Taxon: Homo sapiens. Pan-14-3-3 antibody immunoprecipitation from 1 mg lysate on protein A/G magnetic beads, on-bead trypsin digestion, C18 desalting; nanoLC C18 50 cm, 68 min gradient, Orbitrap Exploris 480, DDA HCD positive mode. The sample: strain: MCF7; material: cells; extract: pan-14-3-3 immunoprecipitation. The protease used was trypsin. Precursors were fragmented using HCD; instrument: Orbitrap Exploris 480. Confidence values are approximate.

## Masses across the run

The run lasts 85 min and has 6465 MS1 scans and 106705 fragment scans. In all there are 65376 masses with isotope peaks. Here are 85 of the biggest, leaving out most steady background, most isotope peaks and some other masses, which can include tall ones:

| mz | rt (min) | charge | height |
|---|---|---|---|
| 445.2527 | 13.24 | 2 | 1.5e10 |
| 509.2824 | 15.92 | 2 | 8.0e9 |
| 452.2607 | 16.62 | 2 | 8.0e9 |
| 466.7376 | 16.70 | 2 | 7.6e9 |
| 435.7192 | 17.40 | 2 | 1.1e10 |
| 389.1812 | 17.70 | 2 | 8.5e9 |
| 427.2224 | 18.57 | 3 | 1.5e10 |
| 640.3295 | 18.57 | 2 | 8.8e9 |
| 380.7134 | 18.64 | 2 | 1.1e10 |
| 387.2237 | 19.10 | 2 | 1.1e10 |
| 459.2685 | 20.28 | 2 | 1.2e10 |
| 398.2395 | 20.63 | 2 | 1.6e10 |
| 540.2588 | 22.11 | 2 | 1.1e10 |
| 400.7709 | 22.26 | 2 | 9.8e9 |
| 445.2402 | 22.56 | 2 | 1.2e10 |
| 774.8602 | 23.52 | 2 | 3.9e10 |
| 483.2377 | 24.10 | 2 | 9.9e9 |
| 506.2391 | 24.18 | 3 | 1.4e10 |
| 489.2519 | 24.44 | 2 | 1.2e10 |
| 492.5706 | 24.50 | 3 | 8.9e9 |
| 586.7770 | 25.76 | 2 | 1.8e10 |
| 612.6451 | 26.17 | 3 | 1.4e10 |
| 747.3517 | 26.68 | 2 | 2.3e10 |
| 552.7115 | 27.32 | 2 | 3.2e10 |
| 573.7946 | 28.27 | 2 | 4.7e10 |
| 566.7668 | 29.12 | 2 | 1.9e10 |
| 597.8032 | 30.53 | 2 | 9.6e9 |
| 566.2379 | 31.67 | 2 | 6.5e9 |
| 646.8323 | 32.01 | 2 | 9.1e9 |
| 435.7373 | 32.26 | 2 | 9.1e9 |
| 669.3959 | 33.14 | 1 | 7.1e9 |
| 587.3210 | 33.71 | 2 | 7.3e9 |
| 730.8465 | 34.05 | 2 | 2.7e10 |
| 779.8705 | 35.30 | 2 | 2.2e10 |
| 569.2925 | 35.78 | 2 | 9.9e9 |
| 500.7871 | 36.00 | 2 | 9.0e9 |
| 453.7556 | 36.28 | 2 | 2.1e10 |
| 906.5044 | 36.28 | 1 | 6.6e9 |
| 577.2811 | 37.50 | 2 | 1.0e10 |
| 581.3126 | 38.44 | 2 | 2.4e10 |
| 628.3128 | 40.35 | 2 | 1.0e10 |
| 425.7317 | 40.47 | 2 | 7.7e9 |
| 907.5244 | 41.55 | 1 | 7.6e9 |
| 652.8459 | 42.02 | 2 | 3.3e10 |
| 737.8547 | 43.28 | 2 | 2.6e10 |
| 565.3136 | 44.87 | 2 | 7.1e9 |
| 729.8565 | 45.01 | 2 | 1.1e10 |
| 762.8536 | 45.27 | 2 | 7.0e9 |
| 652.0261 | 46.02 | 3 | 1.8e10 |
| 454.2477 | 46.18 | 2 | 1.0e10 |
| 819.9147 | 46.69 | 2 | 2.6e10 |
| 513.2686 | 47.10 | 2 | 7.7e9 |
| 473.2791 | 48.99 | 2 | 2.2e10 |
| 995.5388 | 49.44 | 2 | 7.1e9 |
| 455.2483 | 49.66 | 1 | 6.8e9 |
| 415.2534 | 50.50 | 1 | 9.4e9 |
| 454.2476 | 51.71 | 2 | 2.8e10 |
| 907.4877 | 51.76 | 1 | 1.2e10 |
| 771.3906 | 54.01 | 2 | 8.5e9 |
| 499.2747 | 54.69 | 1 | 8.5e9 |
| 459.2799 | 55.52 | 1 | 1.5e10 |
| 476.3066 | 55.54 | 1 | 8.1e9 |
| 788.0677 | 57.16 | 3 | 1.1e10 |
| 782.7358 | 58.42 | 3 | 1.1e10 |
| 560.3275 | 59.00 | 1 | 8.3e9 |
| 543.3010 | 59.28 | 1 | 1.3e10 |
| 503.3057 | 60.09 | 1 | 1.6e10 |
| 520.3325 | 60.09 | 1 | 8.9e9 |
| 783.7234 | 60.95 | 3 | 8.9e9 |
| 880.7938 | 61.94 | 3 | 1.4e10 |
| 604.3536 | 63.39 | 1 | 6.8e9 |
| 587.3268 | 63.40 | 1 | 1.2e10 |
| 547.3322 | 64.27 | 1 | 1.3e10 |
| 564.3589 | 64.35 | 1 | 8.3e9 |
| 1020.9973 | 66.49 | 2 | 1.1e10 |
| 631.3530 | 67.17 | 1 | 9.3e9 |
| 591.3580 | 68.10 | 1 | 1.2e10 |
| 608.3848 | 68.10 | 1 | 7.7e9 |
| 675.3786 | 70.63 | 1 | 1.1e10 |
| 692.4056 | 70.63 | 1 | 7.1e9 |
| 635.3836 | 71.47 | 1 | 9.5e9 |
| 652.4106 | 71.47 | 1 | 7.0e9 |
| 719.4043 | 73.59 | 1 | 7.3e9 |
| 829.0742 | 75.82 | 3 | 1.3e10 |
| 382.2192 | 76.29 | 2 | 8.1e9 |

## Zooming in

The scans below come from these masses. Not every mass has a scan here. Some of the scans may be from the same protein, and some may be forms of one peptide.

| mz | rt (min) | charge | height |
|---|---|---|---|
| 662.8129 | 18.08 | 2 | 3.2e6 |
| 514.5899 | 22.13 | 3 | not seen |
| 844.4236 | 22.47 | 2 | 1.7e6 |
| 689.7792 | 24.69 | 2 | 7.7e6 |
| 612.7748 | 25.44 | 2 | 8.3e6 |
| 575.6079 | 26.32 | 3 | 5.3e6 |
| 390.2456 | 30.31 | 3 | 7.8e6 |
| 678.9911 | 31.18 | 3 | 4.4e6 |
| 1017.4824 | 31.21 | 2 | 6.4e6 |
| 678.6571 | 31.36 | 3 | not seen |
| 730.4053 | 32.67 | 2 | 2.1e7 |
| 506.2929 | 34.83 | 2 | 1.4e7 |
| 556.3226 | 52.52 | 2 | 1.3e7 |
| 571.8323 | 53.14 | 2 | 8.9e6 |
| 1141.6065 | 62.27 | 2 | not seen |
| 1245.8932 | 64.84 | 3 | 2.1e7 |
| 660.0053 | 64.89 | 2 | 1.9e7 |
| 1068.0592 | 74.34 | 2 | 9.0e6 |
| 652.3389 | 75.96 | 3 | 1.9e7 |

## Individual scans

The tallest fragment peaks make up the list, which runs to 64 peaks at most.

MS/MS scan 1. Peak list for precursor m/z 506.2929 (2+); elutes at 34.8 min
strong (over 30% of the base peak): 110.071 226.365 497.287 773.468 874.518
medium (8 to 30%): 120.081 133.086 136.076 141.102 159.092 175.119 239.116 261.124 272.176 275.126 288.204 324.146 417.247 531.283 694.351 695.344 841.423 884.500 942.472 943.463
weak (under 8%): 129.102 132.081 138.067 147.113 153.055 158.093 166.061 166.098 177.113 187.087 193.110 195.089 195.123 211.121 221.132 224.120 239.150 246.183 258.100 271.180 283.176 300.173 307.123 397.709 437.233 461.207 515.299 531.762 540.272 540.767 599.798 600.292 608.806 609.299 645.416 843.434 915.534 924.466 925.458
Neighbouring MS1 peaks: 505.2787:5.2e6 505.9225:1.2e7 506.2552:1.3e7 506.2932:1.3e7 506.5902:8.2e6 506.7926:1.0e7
ID: HTGALPLFR
Chance of being right: 0.90
Source protein: Signal-induced proliferation-associated 1-like protein 3 (SIPA1L3, O60292)
Explained peaks: 110.071 is imm(H), 497.287 is prec-18(2+), 773.468 is y7, 874.518 is y8, 239.116 is b2, 120.081 is imm(F), 175.119 is y1, 211.121 is a2, 515.299 is y4-17, 645.416 is y5, 158.093 is y1-17

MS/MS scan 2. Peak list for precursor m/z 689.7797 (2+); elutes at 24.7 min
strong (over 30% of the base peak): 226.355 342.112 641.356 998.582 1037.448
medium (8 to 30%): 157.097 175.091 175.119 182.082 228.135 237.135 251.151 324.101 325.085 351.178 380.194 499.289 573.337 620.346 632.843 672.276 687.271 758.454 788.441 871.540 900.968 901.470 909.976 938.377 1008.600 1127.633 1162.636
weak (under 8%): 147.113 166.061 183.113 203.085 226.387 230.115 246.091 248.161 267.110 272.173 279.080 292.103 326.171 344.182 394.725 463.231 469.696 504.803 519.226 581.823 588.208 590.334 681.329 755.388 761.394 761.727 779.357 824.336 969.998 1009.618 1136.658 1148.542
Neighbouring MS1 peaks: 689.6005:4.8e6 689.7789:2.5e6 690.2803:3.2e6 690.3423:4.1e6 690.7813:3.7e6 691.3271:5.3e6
ID: VHNPC[+57.0215]TDNVC[+57.0215]Y
Chance of being right: 0.99
Source protein: Signal-induced proliferation-associated 1-like protein 3 (SIPA1L3, O60292)
Explained peaks: 342.112 is y2, 1037.448 is b9, 938.377 is b8, 237.135 is b2, 351.178 is b3, 324.101 is y2-18, 182.082 is y1, 519.226 is b9(2+), 469.696 is b8(2+), 824.336 is b7

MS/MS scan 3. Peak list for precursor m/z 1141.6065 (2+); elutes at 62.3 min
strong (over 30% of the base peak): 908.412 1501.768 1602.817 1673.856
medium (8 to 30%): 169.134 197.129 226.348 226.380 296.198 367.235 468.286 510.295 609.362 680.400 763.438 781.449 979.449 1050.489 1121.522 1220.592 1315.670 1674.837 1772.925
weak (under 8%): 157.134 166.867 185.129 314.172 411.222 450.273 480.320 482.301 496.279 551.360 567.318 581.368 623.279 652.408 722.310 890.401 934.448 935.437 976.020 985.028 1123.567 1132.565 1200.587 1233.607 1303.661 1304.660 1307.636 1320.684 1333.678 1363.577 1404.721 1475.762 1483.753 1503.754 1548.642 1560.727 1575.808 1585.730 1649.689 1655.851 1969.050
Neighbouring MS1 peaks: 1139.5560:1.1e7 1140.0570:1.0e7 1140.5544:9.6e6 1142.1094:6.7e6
ID: LAEPVVATPALVAAAPTSPDHSPA
Chance of being right: 0.99
Source protein: Voltage-dependent calcium channel beta subunit-associated regulatory protein (CBARP, Q8N350)
Explained peaks: 1501.768 is y16, 1673.856 is y18, 908.412 is y9, 1602.817 is y17, 1121.522 is y12, 296.198 is int(PVV), 979.449 is y10, 1772.925 is y19, 609.362 is b6, 197.129 is int(PV), 781.449 is b8, 1220.592 is y13, 367.235 is int(PVVA), 169.134 is int(PV-28), 1050.489 is y11, 468.286 is int(PVVAT), 510.295 is b5, 680.400 is b7, 1315.670 is y14-18, 763.438 is b8-18, 185.129 is b2, 1333.678 is y14, 581.368 is a6, 314.172 is b3, 623.279 is y6, 652.408 is a7, 482.301 is a5, 976.020 is y21-18(2+), 1483.753 is y16-18, 985.028 is y21(2+), 411.222 is b4, 1969.050 is y21, 890.401 is y9-18, 1655.851 is y18-18, 157.134 is a2, 1404.721 is y15

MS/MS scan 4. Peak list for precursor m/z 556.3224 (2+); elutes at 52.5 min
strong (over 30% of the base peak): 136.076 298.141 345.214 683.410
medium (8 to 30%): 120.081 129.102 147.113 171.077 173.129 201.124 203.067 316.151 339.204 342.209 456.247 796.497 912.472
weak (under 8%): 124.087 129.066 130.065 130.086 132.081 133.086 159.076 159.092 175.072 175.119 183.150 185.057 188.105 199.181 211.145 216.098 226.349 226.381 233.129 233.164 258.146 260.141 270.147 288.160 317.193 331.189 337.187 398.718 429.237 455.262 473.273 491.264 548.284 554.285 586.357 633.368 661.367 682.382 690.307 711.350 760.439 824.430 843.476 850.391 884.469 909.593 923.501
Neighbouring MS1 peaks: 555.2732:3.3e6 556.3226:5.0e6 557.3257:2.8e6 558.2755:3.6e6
ID: DSLLPLQPTK
Chance of being right: 0.99
Source protein: Signal-induced proliferation-associated 1-like protein 3 (SIPA1L3, O60292)
Explained peaks: 683.410 is y6, 298.141 is b3-18, 345.214 is y3, 173.129 is int(SL-28), 316.151 is b3, 796.497 is y7, 129.102 is y1-18, 339.204 is int(PLQ), 203.067 is b2, 201.124 is int(SL), 342.209 is y6(2+), 147.113 is y1, 456.247 is y4-17, 175.072 is a2, 183.150 is int(LP-28), 211.145 is int(LP), 130.086 is y1-17, 473.273 is y4, 455.262 is y4-18, 429.237 is b4, 586.357 is y5, 185.057 is b2-18

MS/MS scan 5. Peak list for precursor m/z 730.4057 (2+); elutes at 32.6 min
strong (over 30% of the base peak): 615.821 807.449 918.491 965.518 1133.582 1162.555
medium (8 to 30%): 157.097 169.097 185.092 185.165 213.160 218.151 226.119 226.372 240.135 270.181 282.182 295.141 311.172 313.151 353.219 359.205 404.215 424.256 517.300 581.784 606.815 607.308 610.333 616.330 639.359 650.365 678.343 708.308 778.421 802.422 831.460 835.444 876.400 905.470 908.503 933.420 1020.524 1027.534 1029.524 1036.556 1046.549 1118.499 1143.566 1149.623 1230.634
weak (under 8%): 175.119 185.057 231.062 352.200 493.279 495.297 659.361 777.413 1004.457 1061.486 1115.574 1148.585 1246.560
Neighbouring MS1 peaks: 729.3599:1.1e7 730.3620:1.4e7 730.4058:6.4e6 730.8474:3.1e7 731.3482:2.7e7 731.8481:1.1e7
ID: AAPALAGTPAPPAGAAR
Chance of being right: 0.99
Source protein: Voltage-dependent calcium channel beta subunit-associated regulatory protein (CBARP, Q8N350)
Explained peaks: 807.449 is y9, 965.518 is y11, 1036.556 is y12, 226.119 is int(PAG), 282.182 is int(PAL), 353.219 is int(APAL), 311.172 is b4, 424.256 is b5, 639.359 is y7, 650.365 is y15-18(2+), 908.503 is y10, 240.135 is b3, 175.119 is y1, 495.297 is b6

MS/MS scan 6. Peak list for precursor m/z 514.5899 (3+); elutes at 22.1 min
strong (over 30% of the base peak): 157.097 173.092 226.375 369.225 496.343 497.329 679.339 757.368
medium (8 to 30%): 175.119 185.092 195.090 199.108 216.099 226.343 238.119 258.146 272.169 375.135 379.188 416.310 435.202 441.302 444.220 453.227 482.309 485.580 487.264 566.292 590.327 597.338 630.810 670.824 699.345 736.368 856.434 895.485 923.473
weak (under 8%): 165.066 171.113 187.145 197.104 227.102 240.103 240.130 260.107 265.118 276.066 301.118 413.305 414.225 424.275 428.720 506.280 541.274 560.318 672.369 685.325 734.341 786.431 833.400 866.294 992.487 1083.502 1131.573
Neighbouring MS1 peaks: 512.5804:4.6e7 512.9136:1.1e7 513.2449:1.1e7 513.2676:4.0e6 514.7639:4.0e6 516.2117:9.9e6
ID: SPPEASRPWVC[+57.0215]QK
Chance of being right: 0.90
Source protein: Signal-induced proliferation-associated 1-like protein 3 (SIPA1L3, O60292)
Explained peaks: 679.339 is y11(2+), 157.097 is a2, 185.092 is b2, 444.220 is int(EASR), 485.580 is y12(3+), 630.810 is y10(2+), 566.292 is y9(2+), 453.227 is y11(3+), 258.146 is y2-17, 435.202 is y3, 670.824 is y11-17(2+), 541.274 is int(PEASR), 1131.573 is y9
Likely also present: TAVC[+57.0215]DIPPR, 2+, precursor 514.76. Ions: 173.092 is b2, 175.119 is y1, 369.225 is y3, 482.309 is y4, 597.338 is y5, 757.368 is y6, 856.434 is y7

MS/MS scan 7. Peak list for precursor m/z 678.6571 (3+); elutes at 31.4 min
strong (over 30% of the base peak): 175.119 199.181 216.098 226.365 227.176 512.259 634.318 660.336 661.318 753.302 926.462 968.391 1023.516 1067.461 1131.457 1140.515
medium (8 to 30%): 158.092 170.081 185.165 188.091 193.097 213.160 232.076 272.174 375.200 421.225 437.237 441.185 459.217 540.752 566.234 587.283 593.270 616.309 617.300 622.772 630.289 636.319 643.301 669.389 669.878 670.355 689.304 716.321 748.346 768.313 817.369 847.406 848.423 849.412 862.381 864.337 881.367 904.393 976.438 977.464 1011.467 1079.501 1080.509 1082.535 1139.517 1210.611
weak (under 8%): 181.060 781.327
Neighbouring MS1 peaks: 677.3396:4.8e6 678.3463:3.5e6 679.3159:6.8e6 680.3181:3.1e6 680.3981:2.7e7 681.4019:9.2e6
ID: GAGSAGPEQQQPPLEPDAER
Chance of being right: 0.90
Source protein: Voltage-dependent calcium channel beta subunit-associated regulatory protein (CBARP, Q8N350)
Explained peaks: 175.119 is y1, 1023.516 is y9, 512.259 is y9(2+), 926.462 is y8, 587.283 is y5, 375.200 is y3, 1011.467 is b11, 716.321 is y6, 158.092 is a3
Likely also present: ILYSQC[+57.0215]GDVM[+15.9949]R, 2+, precursor 679.32. Ions: 227.176 is b2, 421.225 is y3, 593.270 is y5, 753.302 is y6, 881.367 is y7, 968.391 is y8, 1131.457 is y9

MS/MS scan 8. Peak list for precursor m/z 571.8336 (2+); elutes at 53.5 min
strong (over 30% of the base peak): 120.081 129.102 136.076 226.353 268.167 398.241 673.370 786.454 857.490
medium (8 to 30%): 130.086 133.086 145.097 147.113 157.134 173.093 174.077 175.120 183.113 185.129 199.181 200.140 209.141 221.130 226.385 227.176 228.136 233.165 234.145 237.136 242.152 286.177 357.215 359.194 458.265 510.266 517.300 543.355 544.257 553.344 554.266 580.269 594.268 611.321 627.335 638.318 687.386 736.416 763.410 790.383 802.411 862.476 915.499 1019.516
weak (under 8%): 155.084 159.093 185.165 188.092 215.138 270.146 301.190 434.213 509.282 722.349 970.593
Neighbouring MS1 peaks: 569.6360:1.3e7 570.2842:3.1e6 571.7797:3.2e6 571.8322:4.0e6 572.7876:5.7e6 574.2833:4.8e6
ID: ATLAIFQPPGK
Chance of being right: 0.99
Source protein: Voltage-dependent calcium channel beta subunit-associated regulatory protein (CBARP, Q8N350)
Explained peaks: 398.241 is y4, 120.081 is imm(F), 268.167 is b3-18, 129.102 is y1-18, 673.370 is y6, 786.454 is y7, 857.490 is y8, 147.113 is y1, 357.215 is b4, 130.086 is y1-17, 173.093 is b2, 286.177 is b3, 145.097 is a2, 301.190 is y3, 155.084 is b2-18

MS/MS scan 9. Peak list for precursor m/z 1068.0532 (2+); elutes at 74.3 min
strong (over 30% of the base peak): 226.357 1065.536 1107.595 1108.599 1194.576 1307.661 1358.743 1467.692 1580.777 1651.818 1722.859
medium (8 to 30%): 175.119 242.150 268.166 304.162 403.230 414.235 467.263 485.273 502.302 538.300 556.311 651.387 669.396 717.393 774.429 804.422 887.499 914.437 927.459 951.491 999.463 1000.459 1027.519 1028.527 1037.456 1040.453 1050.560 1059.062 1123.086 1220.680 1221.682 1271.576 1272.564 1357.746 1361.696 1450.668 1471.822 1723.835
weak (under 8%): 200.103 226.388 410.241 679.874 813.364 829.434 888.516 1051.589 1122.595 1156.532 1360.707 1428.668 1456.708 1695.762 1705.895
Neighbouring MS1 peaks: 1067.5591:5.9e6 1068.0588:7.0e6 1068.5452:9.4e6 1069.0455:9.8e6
ID: EAQTSFLHLGYLPN[+0.9840]QLFR
Chance of being right: 0.40
Could also be: EAQTSFLHLGYLPNQ[+0.9840]LFR (prob. 0.10)
Positional isomers that this scan does not fully resolve.
Source protein: ATP-dependent RNA helicase DDX1 (DDX1, Q92499), if the peptide is right
Explained peaks for the first candidate: 1108.599 is y9, 1358.743 is y11, 1059.062 is prec-18(2+), 1221.682 is y10, 175.119 is y1, 1471.822 is y12, 914.437 is b8, 1028.527 is b9 isotope, 1027.519 is b9, 679.874 is y11(2+), 888.516 is y7, 1705.895 is y14, 1051.589 is y8, 1360.707 is b12

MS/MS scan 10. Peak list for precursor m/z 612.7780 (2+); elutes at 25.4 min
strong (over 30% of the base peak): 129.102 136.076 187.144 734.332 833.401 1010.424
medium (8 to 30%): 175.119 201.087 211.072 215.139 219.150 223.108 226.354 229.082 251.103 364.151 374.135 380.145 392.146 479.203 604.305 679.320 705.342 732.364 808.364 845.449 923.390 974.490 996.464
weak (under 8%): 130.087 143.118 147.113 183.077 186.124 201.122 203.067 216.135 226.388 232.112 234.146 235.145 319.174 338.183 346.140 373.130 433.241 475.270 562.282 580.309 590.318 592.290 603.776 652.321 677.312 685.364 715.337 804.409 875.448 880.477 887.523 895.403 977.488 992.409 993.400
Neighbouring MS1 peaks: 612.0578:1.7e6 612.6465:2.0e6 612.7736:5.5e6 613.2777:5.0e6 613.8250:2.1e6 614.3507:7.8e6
ID: TLSDESLC[+57.0215]SGR
Chance of being right: 0.99
Source protein: Signal-induced proliferation-associated 1-like protein 3 (SIPA1L3, O60292)
Explained peaks: 1010.424 is y9, 187.144 is a2, 215.139 is b2, 679.320 is y6, 923.390 is y8, 808.364 is y7, 175.119 is y1, 479.203 is y4, 592.290 is y5, 603.776 is prec-18(2+), 992.409 is y9-18, 319.174 is y3
Likely also present: TLKGETTTEAVDAATAEK, 3+, precursor 612.65. Ions: 147.113 is y1, 590.318 is y6, 705.342 is y7, 804.409 is y8, 875.448 is y9

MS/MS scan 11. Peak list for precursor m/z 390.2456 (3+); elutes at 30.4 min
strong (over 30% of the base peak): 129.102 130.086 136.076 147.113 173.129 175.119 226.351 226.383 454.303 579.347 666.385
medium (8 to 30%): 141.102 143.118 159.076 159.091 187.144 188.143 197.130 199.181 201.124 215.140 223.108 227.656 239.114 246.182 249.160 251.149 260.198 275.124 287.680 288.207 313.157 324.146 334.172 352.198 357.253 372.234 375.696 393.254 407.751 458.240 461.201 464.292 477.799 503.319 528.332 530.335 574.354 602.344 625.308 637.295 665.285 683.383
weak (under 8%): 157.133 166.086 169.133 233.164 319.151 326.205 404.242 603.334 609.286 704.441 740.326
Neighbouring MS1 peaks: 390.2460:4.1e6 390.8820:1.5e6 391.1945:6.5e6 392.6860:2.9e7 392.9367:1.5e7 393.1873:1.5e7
ID: LTHLHLPPLK
Chance of being right: 0.99
Source protein: Voltage-dependent calcium channel beta subunit-associated regulatory protein (CBARP, Q8N350)
Explained peaks: 147.113 is y1, 129.102 is y1-18, 454.303 is y4, 130.086 is y1-17, 602.344 is b5, 197.130 is b2-18, 357.253 is y3, 187.144 is a2, 227.656 is y4(2+), 352.198 is b3, 477.799 is y8(2+), 260.198 is y2, 215.140 is b2, 704.441 is y6

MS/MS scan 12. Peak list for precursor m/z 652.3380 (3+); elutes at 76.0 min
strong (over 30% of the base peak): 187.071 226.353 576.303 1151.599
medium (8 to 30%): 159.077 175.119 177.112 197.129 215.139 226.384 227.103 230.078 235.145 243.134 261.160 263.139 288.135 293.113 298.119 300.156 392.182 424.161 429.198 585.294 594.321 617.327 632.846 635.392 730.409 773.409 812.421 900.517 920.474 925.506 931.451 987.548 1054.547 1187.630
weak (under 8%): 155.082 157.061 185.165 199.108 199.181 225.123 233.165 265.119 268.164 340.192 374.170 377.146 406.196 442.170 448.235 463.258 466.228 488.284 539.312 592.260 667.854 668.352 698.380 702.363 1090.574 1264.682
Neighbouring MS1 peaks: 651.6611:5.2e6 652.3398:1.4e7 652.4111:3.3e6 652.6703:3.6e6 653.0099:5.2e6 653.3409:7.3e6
ID: DALEYVIPELNIHC[+57.0215]LR
Chance of being right: 0.99
Source protein: Signal-induced proliferation-associated 1-like protein 3 (SIPA1L3, O60292)
Explained peaks: 1151.599 is y9, 576.303 is y9(2+), 187.071 is b2, 215.139 is int(LE-28), 263.139 is int(YV), 632.846 is y10(2+), 300.156 is b3, 243.134 is int(LE), 159.077 is a2, 585.294 is y4, 293.113 is int(EY), 925.506 is y7, 812.421 is y6, 235.145 is int(YV-28), 392.182 is int(EYV), 429.198 is b4, 227.103 is int(PE), 1054.547 is y8, 175.119 is y1, 1264.682 is y10, 448.235 is y3, 265.119 is int(EY-28), 463.258 is y7(2+), 374.170 is int(EYV-18), 698.380 is y5, 592.260 is b5, 199.108 is int(PE-28), 406.196 is int(LEY), 225.123 is int(LE-18)
Likely also present: EWSGLLEELAR, 2+, precursor 651.84. Ions: 488.284 is y4, 617.327 is y5, 730.409 is y6, 900.517 is y8, 987.548 is y9

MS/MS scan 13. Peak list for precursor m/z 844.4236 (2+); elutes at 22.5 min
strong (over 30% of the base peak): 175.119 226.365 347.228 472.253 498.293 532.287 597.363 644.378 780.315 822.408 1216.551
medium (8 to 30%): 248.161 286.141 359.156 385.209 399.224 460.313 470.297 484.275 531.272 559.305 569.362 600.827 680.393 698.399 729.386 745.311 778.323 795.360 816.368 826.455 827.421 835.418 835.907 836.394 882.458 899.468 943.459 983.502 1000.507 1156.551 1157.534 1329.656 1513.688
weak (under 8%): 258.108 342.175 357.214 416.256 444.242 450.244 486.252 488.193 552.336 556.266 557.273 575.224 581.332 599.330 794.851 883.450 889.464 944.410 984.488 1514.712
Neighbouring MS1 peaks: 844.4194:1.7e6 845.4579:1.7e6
ID: TEQESITPGGRPPYR
Chance of being right: 0.99
Source protein: Signal-induced proliferation-associated 1-like protein 3 (SIPA1L3, O60292)
Explained peaks: 175.119 is y1, 532.287 is y4, 835.907 is prec-17(2+), 882.458 is y8-17, 1156.551 is b11, 399.224 is int(SITP), 729.386 is y13(2+), 600.827 is y11(2+), 835.418 is prec-18(2+), 983.502 is y9-17, 359.156 is b3, 899.468 is y8, 450.244 is y8(2+), 575.224 is b5, 488.193 is b4

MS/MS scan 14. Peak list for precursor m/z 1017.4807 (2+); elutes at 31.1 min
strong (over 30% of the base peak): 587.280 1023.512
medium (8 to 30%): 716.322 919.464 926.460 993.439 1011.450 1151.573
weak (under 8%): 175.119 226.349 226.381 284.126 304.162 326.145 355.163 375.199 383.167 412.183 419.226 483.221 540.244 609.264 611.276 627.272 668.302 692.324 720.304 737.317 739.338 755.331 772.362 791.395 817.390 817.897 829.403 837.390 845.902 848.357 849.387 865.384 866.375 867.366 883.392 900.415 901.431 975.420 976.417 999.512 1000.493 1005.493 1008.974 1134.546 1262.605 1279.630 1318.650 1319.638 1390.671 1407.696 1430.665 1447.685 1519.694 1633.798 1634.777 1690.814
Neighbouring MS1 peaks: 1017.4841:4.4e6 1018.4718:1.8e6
The same neutral mass as scan 7, in a different charge state and at about the same time. Recurring here: scan 7's b11, y1, y3, y5, y6, y8 and y9.
ID: GAGSAGPEQQQPPLEPDAER
Chance of being right: 0.99
Source protein: Voltage-dependent calcium channel beta subunit-associated regulatory protein (CBARP, Q8N350)
Explained peaks: 1023.512 is y9, 587.280 is y5, 1011.450 is b11, 926.460 is y8, 1151.573 is y10, 716.322 is y6, 993.439 is b11-18, 1279.630 is y11, 375.199 is y3, 1134.546 is y10-17, 883.392 is b10, 175.119 is y1, 1447.685 is b15, 611.276 is int(PEQQQ), 755.331 is b9, 1633.798 is y14, 1690.814 is y15, 865.384 is b10-18, 817.897 is y14(2+) isotope, 355.163 is int(PEQ), 817.390 is y14(2+), 845.902 is y15(2+), 1262.605 is y11-17, 1407.696 is y12, 1008.974 is prec-17(2+), 737.317 is b9-18, 1005.493 is y9-18, 609.264 is b8-18, 483.221 is int(PEQQ), 412.183 is int(GPEQ), 627.272 is b8, 383.167 is b6-18, 1519.694 is y13-17, 1390.671 is y12-17, 829.403 is y7, 326.145 is b5-18, 1430.665 is b15-17, 1318.650 is b14, 837.390 is y15-17(2+), 284.126 is int(GPE), 304.162 is y2

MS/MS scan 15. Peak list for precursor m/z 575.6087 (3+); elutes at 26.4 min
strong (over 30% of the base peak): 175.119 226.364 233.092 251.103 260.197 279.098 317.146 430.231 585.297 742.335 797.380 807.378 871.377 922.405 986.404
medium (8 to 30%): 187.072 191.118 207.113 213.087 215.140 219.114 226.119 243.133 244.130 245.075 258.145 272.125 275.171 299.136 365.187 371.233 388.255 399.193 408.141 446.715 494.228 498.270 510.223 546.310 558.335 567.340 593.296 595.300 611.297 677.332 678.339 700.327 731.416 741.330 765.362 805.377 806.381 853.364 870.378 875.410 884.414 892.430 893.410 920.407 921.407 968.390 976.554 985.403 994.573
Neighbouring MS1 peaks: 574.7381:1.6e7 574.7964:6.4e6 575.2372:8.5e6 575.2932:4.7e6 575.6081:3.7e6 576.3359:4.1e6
ID: LEAAEAAGGASPDSPPER
Chance of being right: 0.90
Source protein: Voltage-dependent calcium channel beta subunit-associated regulatory protein (CBARP, Q8N350)
Explained peaks: 797.380 is y7, 175.119 is y1, 399.193 is y7(2+), 498.270 is y4, 215.140 is a2, 700.327 is y6, 243.133 is b2, 884.414 is y8
Likely also present: YDEM[+15.9949]VESMK, 2+, precursor 574.24. Ions: 279.098 is b2, 365.187 is y3, 408.141 is b3, 494.228 is y4, 593.296 is y5

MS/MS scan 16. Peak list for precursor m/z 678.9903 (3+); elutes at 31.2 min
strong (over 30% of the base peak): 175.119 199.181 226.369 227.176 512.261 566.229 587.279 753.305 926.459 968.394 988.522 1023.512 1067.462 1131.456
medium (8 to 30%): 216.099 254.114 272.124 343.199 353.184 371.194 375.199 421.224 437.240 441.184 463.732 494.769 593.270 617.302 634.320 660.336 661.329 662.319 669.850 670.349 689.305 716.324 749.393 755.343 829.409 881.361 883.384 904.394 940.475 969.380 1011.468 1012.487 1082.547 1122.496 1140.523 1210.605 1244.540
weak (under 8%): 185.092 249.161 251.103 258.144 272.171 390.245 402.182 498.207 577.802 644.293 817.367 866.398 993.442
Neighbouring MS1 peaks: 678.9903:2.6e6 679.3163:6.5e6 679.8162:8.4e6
ID: GAGSAGPEQQQPPLEPDAER selected as M+1
Chance of being right: 0.90
Source protein: Voltage-dependent calcium channel beta subunit-associated regulatory protein (CBARP, Q8N350)
Explained peaks: 512.261 is y9(2+), 1023.512 is y9, 175.119 is y1, 926.459 is y8, 587.279 is y5, 375.199 is y3, 216.099 is int(AGS), 716.324 is y6, 463.732 is y8(2+), 883.384 is b10, 437.240 is int(PPLE), 829.409 is y7, 993.442 is b11-18

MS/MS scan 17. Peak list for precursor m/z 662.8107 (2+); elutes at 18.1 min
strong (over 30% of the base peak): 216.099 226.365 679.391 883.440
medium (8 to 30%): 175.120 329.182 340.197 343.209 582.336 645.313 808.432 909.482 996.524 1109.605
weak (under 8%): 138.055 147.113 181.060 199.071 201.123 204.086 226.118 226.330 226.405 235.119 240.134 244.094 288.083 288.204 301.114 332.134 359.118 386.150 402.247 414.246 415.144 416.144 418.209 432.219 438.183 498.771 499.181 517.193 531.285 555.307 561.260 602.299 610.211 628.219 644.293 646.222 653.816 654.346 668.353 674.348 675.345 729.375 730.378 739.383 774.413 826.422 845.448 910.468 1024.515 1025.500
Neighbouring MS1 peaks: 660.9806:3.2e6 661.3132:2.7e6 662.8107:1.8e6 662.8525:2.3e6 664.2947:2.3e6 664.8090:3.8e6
ID: GAGDDTEPPAAPAR
Chance of being right: 0.99
Source protein: Voltage-dependent calcium channel beta subunit-associated regulatory protein (CBARP, Q8N350)
Explained peaks: 679.391 is y7, 175.120 is y1, 340.197 is y7(2+), 808.432 is y8, 582.336 is y6, 909.482 is y9, 343.209 is y3, 628.219 is b7-18, 1024.515 is y10, 517.193 is b6, 416.144 is b5, 646.222 is b7, 653.816 is prec-18(2+), 301.114 is b4, 288.083 is int(GDD), 561.260 is y11-18(2+), 414.246 is y4, 240.134 is int(PAA), 244.094 is int(AGD), 499.181 is b6-18, 359.118 is int(AGDD)

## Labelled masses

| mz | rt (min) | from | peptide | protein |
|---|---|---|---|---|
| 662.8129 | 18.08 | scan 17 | GAGDDTEPPAAPAR | CBARP |
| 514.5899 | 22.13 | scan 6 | SPPEASRPWVC[+57.0215]QK | SIPA1L3 |
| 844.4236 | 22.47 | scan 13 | TEQESITPGGRPPYR | SIPA1L3 |
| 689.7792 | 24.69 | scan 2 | VHNPC[+57.0215]TDNVC[+57.0215]Y | SIPA1L3 |
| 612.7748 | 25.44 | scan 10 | TLSDESLC[+57.0215]SGR | SIPA1L3 |
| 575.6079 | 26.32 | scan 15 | LEAAEAAGGASPDSPPER | CBARP |
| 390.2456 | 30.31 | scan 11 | LTHLHLPPLK | CBARP |
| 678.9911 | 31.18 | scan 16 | GAGSAGPEQQQPPLEPDAER selected as M+1 | CBARP |
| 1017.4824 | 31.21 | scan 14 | GAGSAGPEQQQPPLEPDAER | CBARP |
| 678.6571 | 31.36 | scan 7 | GAGSAGPEQQQPPLEPDAER | CBARP |
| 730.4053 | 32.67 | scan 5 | AAPALAGTPAPPAGAAR | CBARP |
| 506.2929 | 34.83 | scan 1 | HTGALPLFR | SIPA1L3 |
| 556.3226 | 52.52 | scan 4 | DSLLPLQPTK | SIPA1L3 |
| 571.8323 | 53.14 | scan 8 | ATLAIFQPPGK | CBARP |
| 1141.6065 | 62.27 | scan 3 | LAEPVVATPALVAAAPTSPDHSPA | CBARP |
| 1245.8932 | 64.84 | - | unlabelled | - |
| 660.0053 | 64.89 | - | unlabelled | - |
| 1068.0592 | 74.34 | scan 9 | EAQTSFLHLGYLPN[+0.9840]QLFR (only a guess) | DDX1, if the peptide is right |
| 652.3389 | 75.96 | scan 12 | DALEYVIPELNIHC[+57.0215]LR | SIPA1L3 |

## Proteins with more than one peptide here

- Scans 1, 2, 4, 6, 10, 12 and 13: 7 peptides of Signal-induced proliferation-associated 1-like protein 3 (SIPA1L3, O60292). These scans cover residues 192-200, 269-278, 326-338, 584-599, 753-763, 1063-1077 and 1542-1552 of its 1781 residues.
- Scans 3, 5, 7, 8, 11, 14, 15, 16 and 17: 7 peptides of Voltage-dependent calcium channel beta subunit-associated regulatory protein (CBARP, Q8N350). These scans cover residues 168-177, 203-213, 386-423, 512-525, 594-610 and 682-705 of its 705 residues.